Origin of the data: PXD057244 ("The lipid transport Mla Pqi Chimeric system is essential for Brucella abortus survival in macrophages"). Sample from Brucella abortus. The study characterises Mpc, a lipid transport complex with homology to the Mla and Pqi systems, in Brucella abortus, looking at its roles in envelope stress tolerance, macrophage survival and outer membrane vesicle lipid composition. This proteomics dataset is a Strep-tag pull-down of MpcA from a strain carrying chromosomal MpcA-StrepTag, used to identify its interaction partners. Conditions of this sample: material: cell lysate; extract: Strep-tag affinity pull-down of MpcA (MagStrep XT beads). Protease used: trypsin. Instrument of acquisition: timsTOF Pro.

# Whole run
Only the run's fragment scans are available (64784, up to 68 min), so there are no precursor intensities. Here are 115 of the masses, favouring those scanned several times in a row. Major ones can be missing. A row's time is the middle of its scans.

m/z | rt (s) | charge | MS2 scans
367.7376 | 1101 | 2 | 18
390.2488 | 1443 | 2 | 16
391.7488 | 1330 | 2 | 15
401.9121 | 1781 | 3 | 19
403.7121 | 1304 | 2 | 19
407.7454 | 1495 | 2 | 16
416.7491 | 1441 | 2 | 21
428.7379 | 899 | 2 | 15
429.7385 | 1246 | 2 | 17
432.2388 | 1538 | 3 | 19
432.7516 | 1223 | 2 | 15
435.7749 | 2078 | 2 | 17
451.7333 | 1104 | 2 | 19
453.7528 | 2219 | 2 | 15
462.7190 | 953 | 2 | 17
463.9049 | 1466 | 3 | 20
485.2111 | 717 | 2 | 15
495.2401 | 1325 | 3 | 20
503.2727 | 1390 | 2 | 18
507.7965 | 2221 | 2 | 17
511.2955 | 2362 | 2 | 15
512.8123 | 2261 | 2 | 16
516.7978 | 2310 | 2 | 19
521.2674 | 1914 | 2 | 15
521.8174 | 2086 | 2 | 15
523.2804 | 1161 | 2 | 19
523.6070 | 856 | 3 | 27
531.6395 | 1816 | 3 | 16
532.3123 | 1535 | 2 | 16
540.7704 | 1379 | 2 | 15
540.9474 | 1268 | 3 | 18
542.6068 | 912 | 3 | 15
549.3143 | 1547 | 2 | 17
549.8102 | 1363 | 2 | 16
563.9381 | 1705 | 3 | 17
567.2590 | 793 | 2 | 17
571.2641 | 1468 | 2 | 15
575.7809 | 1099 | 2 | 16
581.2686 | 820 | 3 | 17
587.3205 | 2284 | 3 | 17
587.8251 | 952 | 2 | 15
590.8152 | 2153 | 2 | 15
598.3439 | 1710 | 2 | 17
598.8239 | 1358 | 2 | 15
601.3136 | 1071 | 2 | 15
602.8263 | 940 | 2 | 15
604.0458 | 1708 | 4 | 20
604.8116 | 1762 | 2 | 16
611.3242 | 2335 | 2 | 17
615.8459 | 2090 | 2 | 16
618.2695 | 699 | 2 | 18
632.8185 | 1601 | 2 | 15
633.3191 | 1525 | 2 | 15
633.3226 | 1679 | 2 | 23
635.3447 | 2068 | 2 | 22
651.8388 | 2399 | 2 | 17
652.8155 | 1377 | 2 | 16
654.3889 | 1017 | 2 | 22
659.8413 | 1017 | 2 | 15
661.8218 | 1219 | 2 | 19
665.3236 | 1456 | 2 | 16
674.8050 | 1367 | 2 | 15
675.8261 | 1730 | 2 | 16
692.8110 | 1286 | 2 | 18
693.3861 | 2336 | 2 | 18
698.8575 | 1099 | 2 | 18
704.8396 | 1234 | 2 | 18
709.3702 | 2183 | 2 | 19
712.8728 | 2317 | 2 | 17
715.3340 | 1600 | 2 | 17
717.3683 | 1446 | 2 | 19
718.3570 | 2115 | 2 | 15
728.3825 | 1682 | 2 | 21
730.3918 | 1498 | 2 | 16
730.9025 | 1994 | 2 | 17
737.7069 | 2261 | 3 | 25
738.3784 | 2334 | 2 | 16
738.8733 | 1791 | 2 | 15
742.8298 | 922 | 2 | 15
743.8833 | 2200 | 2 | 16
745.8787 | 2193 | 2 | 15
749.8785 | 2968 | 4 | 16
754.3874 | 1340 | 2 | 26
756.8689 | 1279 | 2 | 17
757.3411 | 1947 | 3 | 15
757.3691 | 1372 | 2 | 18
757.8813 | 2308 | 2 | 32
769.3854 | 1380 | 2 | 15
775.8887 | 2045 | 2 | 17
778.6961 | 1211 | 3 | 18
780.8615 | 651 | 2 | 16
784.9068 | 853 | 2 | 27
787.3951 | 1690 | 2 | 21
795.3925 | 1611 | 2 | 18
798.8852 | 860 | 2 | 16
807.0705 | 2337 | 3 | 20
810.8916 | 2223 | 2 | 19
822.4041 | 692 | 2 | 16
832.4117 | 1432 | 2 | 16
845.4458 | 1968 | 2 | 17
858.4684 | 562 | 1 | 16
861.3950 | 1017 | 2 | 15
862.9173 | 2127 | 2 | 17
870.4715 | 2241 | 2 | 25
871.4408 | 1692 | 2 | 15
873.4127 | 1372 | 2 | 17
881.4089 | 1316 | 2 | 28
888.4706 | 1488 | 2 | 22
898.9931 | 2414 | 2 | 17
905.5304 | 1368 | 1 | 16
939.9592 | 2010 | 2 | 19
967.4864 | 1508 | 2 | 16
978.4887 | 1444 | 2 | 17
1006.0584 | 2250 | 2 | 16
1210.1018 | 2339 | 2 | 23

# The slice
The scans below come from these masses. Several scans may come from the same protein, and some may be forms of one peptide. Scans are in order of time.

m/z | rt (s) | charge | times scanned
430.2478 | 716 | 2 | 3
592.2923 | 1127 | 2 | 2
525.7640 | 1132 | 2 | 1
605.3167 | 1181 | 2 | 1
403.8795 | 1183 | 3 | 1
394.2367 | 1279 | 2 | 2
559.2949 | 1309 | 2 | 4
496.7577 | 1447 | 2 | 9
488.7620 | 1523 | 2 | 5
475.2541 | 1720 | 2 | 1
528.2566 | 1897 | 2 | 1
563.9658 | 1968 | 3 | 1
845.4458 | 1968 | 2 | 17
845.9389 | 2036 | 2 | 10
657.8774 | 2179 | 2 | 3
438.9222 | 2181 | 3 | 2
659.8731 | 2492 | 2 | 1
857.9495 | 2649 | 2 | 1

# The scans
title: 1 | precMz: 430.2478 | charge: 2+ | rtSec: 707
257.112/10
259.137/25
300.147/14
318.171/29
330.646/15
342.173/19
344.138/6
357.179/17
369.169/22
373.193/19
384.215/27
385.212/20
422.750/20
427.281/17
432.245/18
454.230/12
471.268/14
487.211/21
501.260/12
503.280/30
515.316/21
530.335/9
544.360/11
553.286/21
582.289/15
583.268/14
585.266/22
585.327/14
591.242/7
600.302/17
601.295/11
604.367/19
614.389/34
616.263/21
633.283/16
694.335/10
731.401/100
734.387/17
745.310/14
Assignments: 432.245 is y4, 503.280 is y5 +A, 731.401 is y7 +DL, 600.302 is b6, 582.289 is b6-H2O, 583.268 is b6-NH3, 357.179 is internal-DLAG
Matches:
#1 KDLAGDIK - 98%
Protein: Hypothetical ABC transporter, periplasmic binding protein (BruAb2_0896, Q577A1)

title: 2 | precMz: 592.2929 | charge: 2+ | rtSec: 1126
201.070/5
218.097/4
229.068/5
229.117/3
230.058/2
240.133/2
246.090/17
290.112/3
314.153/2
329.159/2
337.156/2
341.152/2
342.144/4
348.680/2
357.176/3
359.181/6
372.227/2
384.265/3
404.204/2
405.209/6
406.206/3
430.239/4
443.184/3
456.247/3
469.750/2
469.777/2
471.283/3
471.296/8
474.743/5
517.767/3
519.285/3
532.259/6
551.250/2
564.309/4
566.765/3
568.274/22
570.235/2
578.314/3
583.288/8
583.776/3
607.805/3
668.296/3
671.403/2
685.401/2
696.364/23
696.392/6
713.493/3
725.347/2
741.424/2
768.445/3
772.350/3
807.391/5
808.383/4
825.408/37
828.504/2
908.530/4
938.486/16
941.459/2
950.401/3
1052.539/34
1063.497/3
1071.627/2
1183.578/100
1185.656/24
Assignments: 405.209 is y3 +TER, 568.274 is y4 +Y, 696.364 is y5 +K, 825.408 is y6 +E, 938.486 is y7 +I, 469.750 is y7(2+), 1052.539 is y8 +N, 246.090 is b2 +MN, 359.181 is b3 +I, 551.250 is y4-NH3, 807.391 is y6-H2O, 808.383 is y6-NH3, 404.204 is y6-H2O(2+), 517.767 is y8-H2O(2+), 229.068 is b2-NH3, 342.144 is b3-NH3, 218.097 is a2, 583.288 is precursor-H2O(2+), 583.776 is precursor-NH3(2+), 1183.578 is precursor, 357.176 is internal-NIE
Matches:
#1 MNIEKYTER - 99%
Protein: Chaperone protein ClpB (clpB, Q57B27)

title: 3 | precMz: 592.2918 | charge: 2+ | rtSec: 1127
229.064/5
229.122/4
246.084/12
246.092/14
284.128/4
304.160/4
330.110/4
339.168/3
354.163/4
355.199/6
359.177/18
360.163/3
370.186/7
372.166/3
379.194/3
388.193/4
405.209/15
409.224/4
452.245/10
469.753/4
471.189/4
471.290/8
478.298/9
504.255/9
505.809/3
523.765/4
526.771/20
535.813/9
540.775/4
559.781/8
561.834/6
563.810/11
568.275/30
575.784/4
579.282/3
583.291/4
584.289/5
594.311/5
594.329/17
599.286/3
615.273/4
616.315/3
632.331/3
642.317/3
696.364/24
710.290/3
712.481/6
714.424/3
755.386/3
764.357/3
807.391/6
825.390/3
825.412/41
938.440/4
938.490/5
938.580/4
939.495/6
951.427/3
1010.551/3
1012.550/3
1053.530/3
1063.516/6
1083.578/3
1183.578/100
Same precursor as scan 2 and at about the same time. The peaks in common include that scan's b2, b3, y3, y4, y5, y6, y7 and y7(2+).
Assignments: 304.160 is y2 +ER, 405.209 is y3 +T, 568.275 is y4 +Y, 696.364 is y5 +K, 825.412 is y6 +E, 938.490 is y7 +I, 469.753 is y7(2+), 526.771 is y8(2+) +N, 246.092 is b2 +MN, 359.177 is b3 +I, 616.315 is b5 +EK, 807.391 is y6-H2O, 229.064 is b2-NH3, 471.189 is b4-NH3, 599.286 is b5-NH3, 583.291 is precursor-H2O(2+), 1183.578 is precursor, 939.495 is y7 isotope
Matches:
#1 MNIEKYTER - 99%
Protein: Chaperone protein ClpB (clpB, Q57B27)

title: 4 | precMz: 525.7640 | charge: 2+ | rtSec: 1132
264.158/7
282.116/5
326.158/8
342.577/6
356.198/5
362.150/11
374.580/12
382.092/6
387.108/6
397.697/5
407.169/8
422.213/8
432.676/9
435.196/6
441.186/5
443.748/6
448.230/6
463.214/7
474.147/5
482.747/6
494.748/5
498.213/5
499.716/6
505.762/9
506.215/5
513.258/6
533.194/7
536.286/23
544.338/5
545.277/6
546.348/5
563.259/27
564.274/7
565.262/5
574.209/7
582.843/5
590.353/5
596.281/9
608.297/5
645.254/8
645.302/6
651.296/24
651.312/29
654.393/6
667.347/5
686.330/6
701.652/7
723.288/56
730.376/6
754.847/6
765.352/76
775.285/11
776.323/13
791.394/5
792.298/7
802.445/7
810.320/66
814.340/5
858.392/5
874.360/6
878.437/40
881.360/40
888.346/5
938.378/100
Assignments: 536.286 is y6, 651.312 is y7 +D, 326.158 is y7(2+), 765.352 is y8 +N, 878.437 is y9 +I, 498.213 is b5-NH3
Matches:
#1 ATINDFGGGAK - 90%
Protein: Hypothetical ABC transporter, periplasmic binding protein (BruAb2_0896, Q577A1)
Probable co-eluting peptide: LGASC[Carbamidomethyl]DWSR, charge 2, m/z 526.23; its peaks: 448.230 is y3, 563.259 is y4, 723.288 is y5, 810.320 is y6, 881.360 is y7, 938.378 is y8

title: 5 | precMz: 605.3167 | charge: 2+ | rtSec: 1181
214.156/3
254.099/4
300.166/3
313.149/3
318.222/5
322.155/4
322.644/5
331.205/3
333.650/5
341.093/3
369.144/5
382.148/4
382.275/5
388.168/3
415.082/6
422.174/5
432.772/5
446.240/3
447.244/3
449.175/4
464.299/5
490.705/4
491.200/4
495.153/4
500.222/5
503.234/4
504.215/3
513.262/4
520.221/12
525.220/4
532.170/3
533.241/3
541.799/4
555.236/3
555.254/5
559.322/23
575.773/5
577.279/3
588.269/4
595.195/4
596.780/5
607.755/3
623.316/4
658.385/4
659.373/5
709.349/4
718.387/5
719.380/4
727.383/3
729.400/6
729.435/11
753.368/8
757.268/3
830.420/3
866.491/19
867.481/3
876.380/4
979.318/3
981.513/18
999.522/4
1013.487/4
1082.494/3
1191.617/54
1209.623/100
Assignments: 446.240 is y4, 559.322 is y5 +I, 729.435 is y7 +GL, 866.491 is y8 +H, 981.513 is y9 +D, 300.166 is y3-NH3, 520.221 is b5-H2O
Matches:
#1 EVDHGLIEAAR - 99%
Protein: ABC transporter, permease protein (BruAb2_0271, Q579H9)

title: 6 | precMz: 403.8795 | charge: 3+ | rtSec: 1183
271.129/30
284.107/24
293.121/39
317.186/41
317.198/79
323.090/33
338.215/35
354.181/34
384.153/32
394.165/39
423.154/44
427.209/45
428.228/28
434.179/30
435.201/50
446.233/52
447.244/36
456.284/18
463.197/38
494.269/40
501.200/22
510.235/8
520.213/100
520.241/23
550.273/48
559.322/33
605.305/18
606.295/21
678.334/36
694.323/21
Assignments: 317.198 is y3 +AAR, 446.233 is y4 +E, 559.322 is y5 +I, 428.228 is y4-H2O, 463.197 is b4-H2O, 520.213 is b5-H2O
Matches:
#1 EVDHGLIEAAR - 90%
Protein: ABC transporter, permease protein (BruAb2_0271, Q579H9)

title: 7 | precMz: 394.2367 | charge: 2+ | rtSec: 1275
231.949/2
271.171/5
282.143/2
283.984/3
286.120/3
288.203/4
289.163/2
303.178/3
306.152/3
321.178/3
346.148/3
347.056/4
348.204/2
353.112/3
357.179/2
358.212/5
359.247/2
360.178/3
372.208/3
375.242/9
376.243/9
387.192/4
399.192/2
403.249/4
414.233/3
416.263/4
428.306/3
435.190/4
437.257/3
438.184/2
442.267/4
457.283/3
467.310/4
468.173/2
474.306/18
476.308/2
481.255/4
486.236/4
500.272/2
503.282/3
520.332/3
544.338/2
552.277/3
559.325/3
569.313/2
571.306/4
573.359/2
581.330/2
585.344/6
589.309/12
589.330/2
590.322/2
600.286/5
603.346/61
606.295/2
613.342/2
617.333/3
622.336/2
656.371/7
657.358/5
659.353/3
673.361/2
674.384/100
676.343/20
Assignments: 288.203 is y2 +LR, 474.306 is y4 +VS, 603.346 is y5 +E, 674.384 is y6 +A, 500.272 is b5, 358.212 is y3-NH3, 457.283 is y4-NH3, 656.371 is y6-H2O, 657.358 is y6-NH3
Matches:
#1 IAEVSLR - 99%
Protein: ABC transporter, permease protein (BruAb2_0271, Q579H9)

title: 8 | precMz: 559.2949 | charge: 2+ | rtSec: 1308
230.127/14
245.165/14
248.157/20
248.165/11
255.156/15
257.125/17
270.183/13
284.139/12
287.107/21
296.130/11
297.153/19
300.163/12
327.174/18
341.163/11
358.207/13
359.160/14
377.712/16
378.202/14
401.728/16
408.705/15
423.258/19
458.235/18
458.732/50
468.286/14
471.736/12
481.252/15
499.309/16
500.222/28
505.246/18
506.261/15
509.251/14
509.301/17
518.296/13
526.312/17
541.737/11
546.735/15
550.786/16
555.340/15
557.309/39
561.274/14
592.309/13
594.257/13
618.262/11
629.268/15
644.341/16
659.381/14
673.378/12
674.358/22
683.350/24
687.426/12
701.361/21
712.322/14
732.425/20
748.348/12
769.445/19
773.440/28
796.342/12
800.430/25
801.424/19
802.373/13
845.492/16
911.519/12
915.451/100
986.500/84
Assignments: 557.309 is b5, 644.341 is b6 +S, 701.361 is b7 +G, 800.430 is b8 +V, 915.451 is b9 +D, 458.235 is b9(2+), 986.500 is b10 +A, 683.350 is b7-H2O, 550.786 is precursor-NH3(2+), 359.160 is internal-SGVD
Matches:
#1 IRTGESGVDAI - 99%
Protein: Nitrogen regulatory protein P-II (glnB, Q57DC4)

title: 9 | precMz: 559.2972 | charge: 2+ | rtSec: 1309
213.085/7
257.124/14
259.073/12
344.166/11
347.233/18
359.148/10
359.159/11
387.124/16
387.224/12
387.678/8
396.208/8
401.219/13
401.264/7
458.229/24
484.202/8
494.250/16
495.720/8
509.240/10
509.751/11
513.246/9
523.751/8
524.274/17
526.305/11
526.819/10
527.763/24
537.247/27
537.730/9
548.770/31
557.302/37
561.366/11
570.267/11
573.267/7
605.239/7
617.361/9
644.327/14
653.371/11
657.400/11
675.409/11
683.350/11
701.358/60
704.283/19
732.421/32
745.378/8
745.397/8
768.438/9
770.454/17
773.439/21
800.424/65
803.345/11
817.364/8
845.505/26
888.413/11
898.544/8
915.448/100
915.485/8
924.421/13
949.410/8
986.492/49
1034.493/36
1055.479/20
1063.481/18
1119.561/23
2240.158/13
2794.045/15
Same precursor as scan 8 and at about the same time. The peaks in common include scan 8's b5, b6, b7, b8, b9, b9(2+) and b10.
Assignments: 557.302 is b5, 644.327 is b6 +S, 701.358 is b7 +G, 800.424 is b8 +V, 915.448 is b9 +D, 458.229 is b9(2+), 986.492 is b10 +A, 683.350 is b7-H2O
Matches:
#1 IRTGESGVDAI - 99%
Protein: Nitrogen regulatory protein P-II (glnB, Q57DC4)

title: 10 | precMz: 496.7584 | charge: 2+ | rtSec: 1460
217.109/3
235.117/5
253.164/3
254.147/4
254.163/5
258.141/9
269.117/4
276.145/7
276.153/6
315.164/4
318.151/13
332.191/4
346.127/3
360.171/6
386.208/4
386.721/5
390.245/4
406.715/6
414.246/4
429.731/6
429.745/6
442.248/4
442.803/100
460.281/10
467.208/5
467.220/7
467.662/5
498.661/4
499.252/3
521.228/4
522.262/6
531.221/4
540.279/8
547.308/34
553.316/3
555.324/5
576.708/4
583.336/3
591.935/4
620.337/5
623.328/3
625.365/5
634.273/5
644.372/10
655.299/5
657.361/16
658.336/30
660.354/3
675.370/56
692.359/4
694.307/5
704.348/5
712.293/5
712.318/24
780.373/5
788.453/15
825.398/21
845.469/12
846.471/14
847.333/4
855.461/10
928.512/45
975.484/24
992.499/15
Assignments: 276.153 is y2 +EK, 460.281 is y4 +AL, 547.308 is y5 +S, 675.370 is y6 +Q, 788.453 is y7 +L, 845.469 is y8 +G, 318.151 is b3 +M[Oxidation]GL, 258.141 is y2-H2O, 657.361 is y6-H2O, 658.336 is y6-NH3, 540.279 is b6-CH4SO
Matches:
#1 M[Oxidation]GLQSALEK - 99%
Protein: Chaperone protein ClpB (clpB, Q57B27)

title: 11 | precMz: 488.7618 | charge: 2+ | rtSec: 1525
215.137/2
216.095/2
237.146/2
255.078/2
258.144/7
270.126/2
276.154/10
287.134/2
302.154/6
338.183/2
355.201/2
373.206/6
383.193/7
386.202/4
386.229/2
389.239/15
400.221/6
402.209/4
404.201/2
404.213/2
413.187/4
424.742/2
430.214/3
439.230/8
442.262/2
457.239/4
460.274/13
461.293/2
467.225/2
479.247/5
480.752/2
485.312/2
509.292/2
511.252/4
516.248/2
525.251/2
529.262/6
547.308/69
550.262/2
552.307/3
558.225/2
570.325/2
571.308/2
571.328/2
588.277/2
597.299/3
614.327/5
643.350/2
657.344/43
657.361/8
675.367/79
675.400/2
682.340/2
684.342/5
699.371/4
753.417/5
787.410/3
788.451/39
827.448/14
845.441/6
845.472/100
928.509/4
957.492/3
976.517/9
Compared with scan 10, this peptide measures about 15.99 Da lighter. Recurring here: that scan's y2, y4, y5, y6, y7 and y8. Shifted by that mass: scan 10's b3 to 302.154.
Assignments: 276.154 is y2 +EK, 389.239 is y3 +L, 460.274 is y4 +A, 547.308 is y5 +S, 675.367 is y6 +Q, 338.183 is y6(2+), 788.451 is y7 +L, 845.472 is y8 +G, 302.154 is b3 +MGL, 430.214 is b4 +Q, 588.277 is b6 +SA, 258.144 is y2-H2O, 442.262 is y4-H2O, 657.361 is y6-H2O, 413.187 is b4-NH3, 684.342 is b7-NH3, 976.517 is precursor, 216.095 is internal-QS, 287.134 is internal-QSA, 386.202 is internal-GLQS, 400.221 is internal-LQSA
Matches:
#1 MGLQSALEK - 99%
Protein: Chaperone protein ClpB (clpB, Q57B27)

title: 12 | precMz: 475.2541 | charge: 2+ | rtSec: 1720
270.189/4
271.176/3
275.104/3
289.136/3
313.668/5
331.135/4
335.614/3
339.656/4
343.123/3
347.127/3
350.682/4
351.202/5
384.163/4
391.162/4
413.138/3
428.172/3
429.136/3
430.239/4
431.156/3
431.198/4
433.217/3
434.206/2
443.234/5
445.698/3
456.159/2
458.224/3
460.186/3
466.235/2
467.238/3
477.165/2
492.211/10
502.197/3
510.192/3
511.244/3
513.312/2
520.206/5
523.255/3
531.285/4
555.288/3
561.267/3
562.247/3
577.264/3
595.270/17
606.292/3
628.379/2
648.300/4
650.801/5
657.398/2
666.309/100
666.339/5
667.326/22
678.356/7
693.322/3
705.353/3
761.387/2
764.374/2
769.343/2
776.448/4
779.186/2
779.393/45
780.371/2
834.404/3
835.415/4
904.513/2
Assignments: 351.202 is y3 +GFK, 595.270 is y5 +ED, 666.309 is y6 +A, 779.393 is y7 +I, 577.264 is y5-H2O, 289.136 is y5-H2O(2+), 648.300 is y6-H2O, 761.387 is y7-H2O
Matches:
#1 GLIAEDGFK - 99%
Protein: Hypothetical ABC transporter, periplasmic binding protein (BruAb2_0896, Q577A1)

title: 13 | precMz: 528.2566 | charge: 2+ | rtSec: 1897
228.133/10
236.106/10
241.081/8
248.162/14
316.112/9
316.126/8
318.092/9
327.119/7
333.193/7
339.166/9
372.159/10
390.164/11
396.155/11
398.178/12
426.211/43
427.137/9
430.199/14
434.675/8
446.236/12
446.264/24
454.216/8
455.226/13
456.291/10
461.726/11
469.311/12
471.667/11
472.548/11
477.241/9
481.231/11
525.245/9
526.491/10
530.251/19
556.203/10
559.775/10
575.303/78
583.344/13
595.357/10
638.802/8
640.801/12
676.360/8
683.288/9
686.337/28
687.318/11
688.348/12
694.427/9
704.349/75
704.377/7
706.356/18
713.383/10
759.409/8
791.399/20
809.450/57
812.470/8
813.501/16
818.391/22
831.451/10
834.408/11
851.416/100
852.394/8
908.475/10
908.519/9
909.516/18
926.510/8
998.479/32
Assignments: 446.264 is y4, 575.303 is y5 +E, 704.349 is y6 +E, 851.416 is y7 +F, 426.211 is y7(2+), 998.479 is y8 +F, 686.337 is y6-H2O, 687.318 is y6-NH3, 316.112 is internal-EEG
Matches:
#1 GFFEEEGIK - 99%
Protein: Hypothetical ABC transporter, periplasmic binding protein (BruAb2_0896, Q577A1)

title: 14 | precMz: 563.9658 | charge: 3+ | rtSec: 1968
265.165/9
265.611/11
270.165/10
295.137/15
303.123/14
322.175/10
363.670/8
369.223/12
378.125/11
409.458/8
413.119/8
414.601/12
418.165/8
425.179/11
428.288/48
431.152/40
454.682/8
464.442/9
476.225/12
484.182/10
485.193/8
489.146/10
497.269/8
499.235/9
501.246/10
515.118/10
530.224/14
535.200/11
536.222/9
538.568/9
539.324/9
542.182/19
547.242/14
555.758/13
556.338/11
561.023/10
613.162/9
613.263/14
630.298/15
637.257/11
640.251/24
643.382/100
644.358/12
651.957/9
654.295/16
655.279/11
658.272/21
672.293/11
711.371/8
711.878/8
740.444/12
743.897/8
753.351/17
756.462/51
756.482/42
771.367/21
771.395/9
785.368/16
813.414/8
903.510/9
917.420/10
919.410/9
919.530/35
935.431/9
Assignments: 428.288 is y4, 643.382 is y6 +SQ, 756.462 is y7 +L, 919.530 is y8 +Y, 530.224 is b6, 658.272 is b7 +Q, 771.367 is b8 +L, 539.324 is y5-NH3, 270.165 is y5-NH3(2+), 753.351 is b8-H2O
Matches:
#1 VSGGNDQLYLSQPLAK - 90%
Protein: Chaperone protein ClpB (clpB, Q57B27)

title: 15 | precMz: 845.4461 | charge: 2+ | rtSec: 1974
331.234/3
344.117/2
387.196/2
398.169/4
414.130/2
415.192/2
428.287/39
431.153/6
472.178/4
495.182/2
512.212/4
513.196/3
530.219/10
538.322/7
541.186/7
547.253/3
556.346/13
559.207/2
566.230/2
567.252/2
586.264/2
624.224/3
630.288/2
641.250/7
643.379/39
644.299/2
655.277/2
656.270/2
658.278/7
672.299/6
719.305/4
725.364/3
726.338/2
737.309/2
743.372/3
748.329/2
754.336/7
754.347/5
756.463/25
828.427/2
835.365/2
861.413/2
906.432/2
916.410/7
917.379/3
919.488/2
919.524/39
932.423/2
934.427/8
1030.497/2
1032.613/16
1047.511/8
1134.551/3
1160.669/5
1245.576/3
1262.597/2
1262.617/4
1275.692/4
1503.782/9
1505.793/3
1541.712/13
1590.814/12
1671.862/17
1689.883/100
The same neutral mass as scan 14, at another charge and at about the same time. The peaks in common include scan 14's b6, b7, y4, y6, y7 and y8.
Assignments: 331.234 is y3 +LAK, 428.287 is y4 +P, 556.346 is y5 +Q, 643.379 is y6 +S, 756.463 is y7 +L, 919.524 is y8 +Y, 1032.613 is y9 +L, 1160.669 is y10 +Q, 1275.692 is y11 +D, 1503.782 is y14 +GGN, 1590.814 is y15 +S, 415.192 is b5, 530.219 is b6 +D, 658.278 is b7 +Q, 934.427 is b9 +LY, 1047.511 is b10 +L, 1134.551 is b11 +S, 1262.597 is b12 +Q, 398.169 is b5-NH3, 512.212 is b6-H2O, 513.196 is b6-NH3, 641.250 is b7-NH3, 754.336 is b8-NH3, 916.410 is b9-H2O, 1245.576 is b12-NH3, 387.196 is a5, 630.288 is a7, 906.432 is a9, 1689.883 is precursor
Matches:
#1 VSGGNDQLYLSQPLAK - 99%
Protein: Chaperone protein ClpB (clpB, Q57B27)

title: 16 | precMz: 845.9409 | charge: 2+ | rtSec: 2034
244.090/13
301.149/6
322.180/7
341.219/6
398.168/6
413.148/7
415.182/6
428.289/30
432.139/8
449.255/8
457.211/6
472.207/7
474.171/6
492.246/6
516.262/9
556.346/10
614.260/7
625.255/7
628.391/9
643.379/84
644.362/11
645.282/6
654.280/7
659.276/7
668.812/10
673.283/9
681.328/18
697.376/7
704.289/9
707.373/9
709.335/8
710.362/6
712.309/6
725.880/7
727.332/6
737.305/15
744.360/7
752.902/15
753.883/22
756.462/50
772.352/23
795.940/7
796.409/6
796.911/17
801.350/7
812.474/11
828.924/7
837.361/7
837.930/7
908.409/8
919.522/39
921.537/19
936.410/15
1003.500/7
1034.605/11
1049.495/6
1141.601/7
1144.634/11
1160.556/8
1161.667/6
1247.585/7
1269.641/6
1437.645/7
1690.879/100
Against scan 15, this peptide measures about 0.99 Da heavier. The peaks in common include scan 15's y4, y5, y6, y7 and y8. Shifted by that mass: that scan's b7 to 659.276, y10 to 1161.667.
Assignments: 428.289 is y4, 556.346 is y5 +Q, 643.379 is y6 +S, 756.462 is y7 +L, 919.522 is y8 +Y, 1161.667 is y10 +Q[Deamidated]L, 796.409 is y15(2+), 301.149 is b4, 659.276 is b7 +NDQ[Deamidated], 772.352 is b8 +L, 1144.634 is y10-NH3, 744.360 is y14-NH3(2+), 398.168 is b5-NH3, 1690.879 is precursor, 472.207 is internal-NDQ[Deamidated]L, 492.246 is internal-YLSQ
Matches:
#1 VSGGNDQ[Deamidated]LYLSQPLAK - 65%
#2 VSGGN[Deamidated]DQLYLSQPLAK - 30%
The site of the modification is ambiguous.
Protein: Chaperone protein ClpB (clpB, Q57B27)

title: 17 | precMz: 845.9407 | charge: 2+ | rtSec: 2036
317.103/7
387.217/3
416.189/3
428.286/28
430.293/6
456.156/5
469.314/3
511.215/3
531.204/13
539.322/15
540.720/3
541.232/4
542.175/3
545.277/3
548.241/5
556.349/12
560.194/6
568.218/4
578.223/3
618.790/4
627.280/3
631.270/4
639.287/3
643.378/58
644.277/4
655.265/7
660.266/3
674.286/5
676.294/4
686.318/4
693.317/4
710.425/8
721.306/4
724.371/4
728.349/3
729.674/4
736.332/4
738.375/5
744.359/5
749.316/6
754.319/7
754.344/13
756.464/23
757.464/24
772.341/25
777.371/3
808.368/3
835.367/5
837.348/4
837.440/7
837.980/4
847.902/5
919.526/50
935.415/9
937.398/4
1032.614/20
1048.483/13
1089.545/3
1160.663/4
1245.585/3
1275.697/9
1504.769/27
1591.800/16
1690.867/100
Relative to scan 15, the neutral mass is about 0.99 Da heavier. Shared peaks include that scan's y4, y5, y6, y7, y8, y9, y10 and y11. Moved by the same mass: that scan's b6 to 531.204, b9 to 935.415, b10 to 1048.483, y14 to 1504.769, y15 to 1591.800.
Assignments: 428.286 is y4, 556.349 is y5 +Q, 643.378 is y6 +S, 756.464 is y7 +L, 919.526 is y8 +Y, 1032.614 is y9 +L, 1160.663 is y10 +Q, 1275.697 is y11 +D, 724.371 is y13(2+) +GN[Deamidated], 1504.769 is y14 +G, 1591.800 is y15 +S, 531.204 is b6, 772.341 is b8 +QL, 935.415 is b9 +Y, 1048.483 is b10 +L, 539.322 is y5-NH3, 754.344 is b8-H2O, 1245.585 is b12-H2O, 1690.867 is precursor
Matches:
#1 VSGGN[Deamidated]DQLYLSQPLAK - 95%
Protein: Chaperone protein ClpB (clpB, Q57B27)

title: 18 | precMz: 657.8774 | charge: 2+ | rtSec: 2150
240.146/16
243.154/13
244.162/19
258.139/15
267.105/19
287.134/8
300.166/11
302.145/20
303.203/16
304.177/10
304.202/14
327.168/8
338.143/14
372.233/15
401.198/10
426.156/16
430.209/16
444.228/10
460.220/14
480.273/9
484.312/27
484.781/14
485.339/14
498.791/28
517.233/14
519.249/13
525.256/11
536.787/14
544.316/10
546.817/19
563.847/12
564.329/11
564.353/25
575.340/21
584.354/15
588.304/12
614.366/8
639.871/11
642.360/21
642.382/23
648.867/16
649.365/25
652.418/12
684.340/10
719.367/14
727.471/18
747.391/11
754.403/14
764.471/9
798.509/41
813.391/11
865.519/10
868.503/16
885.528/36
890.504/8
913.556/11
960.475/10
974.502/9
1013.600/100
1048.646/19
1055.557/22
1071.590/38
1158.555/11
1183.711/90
Relative to scan 11, the neutral mass is about 338.23 Da heavier. Recurring here: that scan's b4. Moved by the same mass: scan 11's y3 to 727.471 (y6 here), y4 to 798.509 (y7 here), y5 to 885.528 (y8 here), y6 to 1013.600 (y9 here), y8 to 1183.711 (y11 here).
Assignments: 244.162 is y2 +PK, 485.339 is y4 +KL, 727.471 is y6 +LE, 798.509 is y7 +A, 885.528 is y8 +S, 1013.600 is y9 +Q, 563.847 is y10(2+) +L, 1183.711 is y11 +G, 430.209 is b4, 1071.590 is b10, 868.503 is y8-NH3, 498.791 is y9-NH3(2+), 684.340 is b7-NH3, 813.391 is b8-NH3, 648.867 is precursor-H2O(2+), 649.365 is precursor-NH3(2+), 287.134 is internal-QSA, 484.312 is internal-LEKL
Matches:
#1 MGLQSALEKLPK - 99%
Protein: Chaperone protein ClpB (clpB, Q57B27)

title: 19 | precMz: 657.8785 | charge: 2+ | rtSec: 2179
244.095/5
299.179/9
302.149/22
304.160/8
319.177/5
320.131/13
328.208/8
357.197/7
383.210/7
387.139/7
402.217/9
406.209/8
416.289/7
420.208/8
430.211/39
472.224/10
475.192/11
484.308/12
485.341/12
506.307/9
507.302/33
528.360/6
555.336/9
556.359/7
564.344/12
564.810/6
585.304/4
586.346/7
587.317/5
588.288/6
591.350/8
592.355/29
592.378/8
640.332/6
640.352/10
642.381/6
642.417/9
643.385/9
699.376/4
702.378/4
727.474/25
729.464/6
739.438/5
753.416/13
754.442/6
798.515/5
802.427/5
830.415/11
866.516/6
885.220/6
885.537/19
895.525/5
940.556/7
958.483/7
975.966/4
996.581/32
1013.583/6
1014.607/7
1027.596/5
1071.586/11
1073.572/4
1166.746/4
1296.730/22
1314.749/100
The same precursor as scan 18 and at about the same time. Recurring here: scan 18's b4, b10, y4, y6, y7, y8 and y9.
Assignments: 485.341 is y4, 727.474 is y6 +LE, 798.515 is y7 +A, 885.537 is y8 +S, 1013.583 is y9 +Q, 507.302 is y9(2+), 592.355 is y11(2+) +GL, 302.149 is b3 +MGL, 430.211 is b4 +Q, 588.288 is b6 +SA, 830.415 is b8 +LE, 1071.586 is b10 +KL, 996.581 is y9-NH3, 555.336 is y10-NH3(2+), 402.217 is a4, 1314.749 is precursor
Matches:
#1 MGLQSALEKLPK - 99%
Protein: Chaperone protein ClpB (clpB, Q57B27)

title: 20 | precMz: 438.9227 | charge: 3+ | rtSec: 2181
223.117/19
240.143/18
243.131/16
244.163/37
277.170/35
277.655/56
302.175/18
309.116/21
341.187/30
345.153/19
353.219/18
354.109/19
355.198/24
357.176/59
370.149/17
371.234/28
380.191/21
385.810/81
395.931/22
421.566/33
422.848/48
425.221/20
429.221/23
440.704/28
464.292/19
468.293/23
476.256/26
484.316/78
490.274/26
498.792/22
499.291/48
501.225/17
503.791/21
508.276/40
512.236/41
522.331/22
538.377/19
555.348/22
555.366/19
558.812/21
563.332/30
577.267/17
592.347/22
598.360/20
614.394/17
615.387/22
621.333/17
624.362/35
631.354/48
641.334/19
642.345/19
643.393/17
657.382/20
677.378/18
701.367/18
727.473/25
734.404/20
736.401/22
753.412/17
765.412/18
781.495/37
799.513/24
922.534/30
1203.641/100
Assignments: 244.163 is y2 +PK, 614.394 is y5 +EKL, 727.473 is y6 +L, 592.347 is y11(2+), 701.367 is b7, 781.495 is y7-NH3, 498.792 is y9-NH3(2+)
Matches:
#1 MGLQSALEKLPK - 90%
Protein: Chaperone protein ClpB (clpB, Q57B27)

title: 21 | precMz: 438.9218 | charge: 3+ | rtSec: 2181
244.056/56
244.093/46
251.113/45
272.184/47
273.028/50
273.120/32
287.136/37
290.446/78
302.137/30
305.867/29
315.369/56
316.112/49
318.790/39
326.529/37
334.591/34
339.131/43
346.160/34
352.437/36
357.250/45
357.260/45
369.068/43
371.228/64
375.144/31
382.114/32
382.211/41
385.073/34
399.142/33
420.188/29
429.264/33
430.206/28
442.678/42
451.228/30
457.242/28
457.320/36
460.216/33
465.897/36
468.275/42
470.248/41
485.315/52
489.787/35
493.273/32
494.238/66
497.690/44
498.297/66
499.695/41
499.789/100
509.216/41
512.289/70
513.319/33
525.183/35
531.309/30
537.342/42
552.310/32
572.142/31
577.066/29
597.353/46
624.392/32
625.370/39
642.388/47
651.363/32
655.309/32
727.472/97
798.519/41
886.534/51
Same neutral mass as scan 19, in a different charge state and at about the same time. Shared peaks include scan 19's b4, y6 and y7.
Assignments: 357.250 is y3 +LPK, 727.472 is y6 +LEK, 798.519 is y7 +A, 430.206 is b4, 597.353 is y5-NH3, 498.297 is y9-H2O(2+)
Matches:
#1 MGLQSALEKLPK - 90%
Protein: Chaperone protein ClpB (clpB, Q57B27)

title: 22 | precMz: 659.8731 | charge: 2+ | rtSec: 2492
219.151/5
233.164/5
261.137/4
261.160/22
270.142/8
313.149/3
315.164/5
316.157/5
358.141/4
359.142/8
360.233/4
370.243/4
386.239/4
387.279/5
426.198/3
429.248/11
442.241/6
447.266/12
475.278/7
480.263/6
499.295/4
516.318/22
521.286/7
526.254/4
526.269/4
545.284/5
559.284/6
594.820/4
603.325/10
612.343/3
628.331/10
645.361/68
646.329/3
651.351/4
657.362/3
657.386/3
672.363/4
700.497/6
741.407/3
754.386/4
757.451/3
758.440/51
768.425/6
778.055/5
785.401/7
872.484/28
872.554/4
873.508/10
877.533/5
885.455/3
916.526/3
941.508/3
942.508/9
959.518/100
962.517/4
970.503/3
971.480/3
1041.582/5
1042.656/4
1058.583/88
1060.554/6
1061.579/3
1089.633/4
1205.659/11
Assignments: 387.279 is y3 +VIR, 516.318 is y4 +E, 645.361 is y5 +E, 758.440 is y6 +I, 872.484 is y7 +N, 959.518 is y8 +S, 480.263 is y8(2+), 1058.583 is y9 +V, 1205.659 is y10 +F, 603.325 is y10(2+), 261.160 is b2 +IF, 360.233 is b3 +V, 447.266 is b4 +S, 370.243 is y3-NH3, 499.295 is y4-NH3, 628.331 is y5-NH3, 741.407 is y6-NH3, 941.508 is y8-H2O, 521.286 is y9-NH3(2+), 594.820 is y10-NH3(2+), 429.248 is b4-H2O, 657.362 is b6-NH3, 233.164 is a2, 651.351 is precursor-NH3(2+)
Matches:
#1 IFVSNIEEVIR - 99%
Protein: Nitrogen regulatory protein P-II (glnB, Q57DC4)

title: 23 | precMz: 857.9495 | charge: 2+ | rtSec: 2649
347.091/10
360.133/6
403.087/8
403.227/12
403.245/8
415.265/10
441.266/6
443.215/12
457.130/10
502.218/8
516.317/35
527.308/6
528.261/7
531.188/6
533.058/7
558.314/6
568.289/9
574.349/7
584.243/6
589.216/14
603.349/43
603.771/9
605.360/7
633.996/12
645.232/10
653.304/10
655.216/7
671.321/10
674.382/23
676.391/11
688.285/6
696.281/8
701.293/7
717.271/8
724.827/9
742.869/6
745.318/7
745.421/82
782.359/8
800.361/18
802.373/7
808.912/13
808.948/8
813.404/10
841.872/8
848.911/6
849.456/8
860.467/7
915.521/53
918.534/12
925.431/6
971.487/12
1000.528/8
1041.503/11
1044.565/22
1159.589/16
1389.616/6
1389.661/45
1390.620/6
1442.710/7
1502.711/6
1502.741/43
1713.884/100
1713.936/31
Assignments: 403.227 is y3 +VER, 516.317 is y4 +L, 603.349 is y5 +S, 674.382 is y6 +A, 745.421 is y7 +A, 915.521 is y9 +GL, 1044.565 is y10 +E, 1159.589 is y11 +D, 1389.661 is y13 +DD, 1502.741 is y14 +I, 441.266 is b4, 671.321 is b6 +DD, 800.361 is b7 +E, 1041.503 is b10 +GLA, 742.869 is y14-H2O(2+), 653.304 is b6-H2O, 782.359 is b7-H2O
Matches:
#1 VLIDDDEGLAASLVER - 99%
Protein: Chaperone protein ClpB (clpB, Q57B27)

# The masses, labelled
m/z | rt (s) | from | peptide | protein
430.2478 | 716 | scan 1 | KDLAGDIK | Hypothetical ABC transporter, periplasmic binding protein (Q577A1)
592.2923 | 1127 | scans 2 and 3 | MNIEKYTER | clpB
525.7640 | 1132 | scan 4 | ATINDFGGGAK | Hypothetical ABC transporter, periplasmic binding protein (Q577A1)
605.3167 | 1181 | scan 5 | EVDHGLIEAAR | ABC transporter, permease protein (Q579H9)
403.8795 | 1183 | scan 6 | EVDHGLIEAAR | ABC transporter, permease protein (Q579H9)
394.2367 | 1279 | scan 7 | IAEVSLR | ABC transporter, permease protein (Q579H9)
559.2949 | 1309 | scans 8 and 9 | IRTGESGVDAI | glnB
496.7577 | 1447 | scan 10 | M[Oxidation]GLQSALEK | clpB
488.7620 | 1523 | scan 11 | MGLQSALEK | clpB
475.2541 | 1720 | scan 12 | GLIAEDGFK | Hypothetical ABC transporter, periplasmic binding protein (Q577A1)
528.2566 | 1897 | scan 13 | GFFEEEGIK | Hypothetical ABC transporter, periplasmic binding protein (Q577A1)
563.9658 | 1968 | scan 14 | VSGGNDQLYLSQPLAK | clpB
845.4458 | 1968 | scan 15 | VSGGNDQLYLSQPLAK | clpB
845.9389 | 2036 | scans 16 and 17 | VSGGN[Deamidated]DQLYLSQPLAK | clpB
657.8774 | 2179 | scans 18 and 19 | MGLQSALEKLPK | clpB
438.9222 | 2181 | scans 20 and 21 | MGLQSALEKLPK | clpB
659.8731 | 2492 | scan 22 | IFVSNIEEVIR | glnB
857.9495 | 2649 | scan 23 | VLIDDDEGLAASLVER | clpB

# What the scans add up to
- Scans 1, 4, 12 and 13: 4 peptides of Hypothetical ABC transporter, periplasmic binding protein (BruAb2_0896, Q577A1). These scans cover residues 62-81, 129-136 and 304-312 of its 346 residues.
- Scans 2, 3, 10, 11, 14, 15, 16, 17, 18, 19, 20, 21 and 23: 5 peptides of Chaperone protein ClpB (clpB, Q57B27). These scans cover residues 1-9, 37-52 and 62-89 of its 874 residues.
- Scans 5, 6 and 7: 2 peptides of ABC transporter, permease protein (BruAb2_0271, Q579H9). These scans cover residues 107-124 of its 221 residues.
- Scans 8, 9 and 22: 2 peptides of Nitrogen regulatory protein P-II (glnB, Q57DC4). These scans cover residues 91-112 of its 112 residues.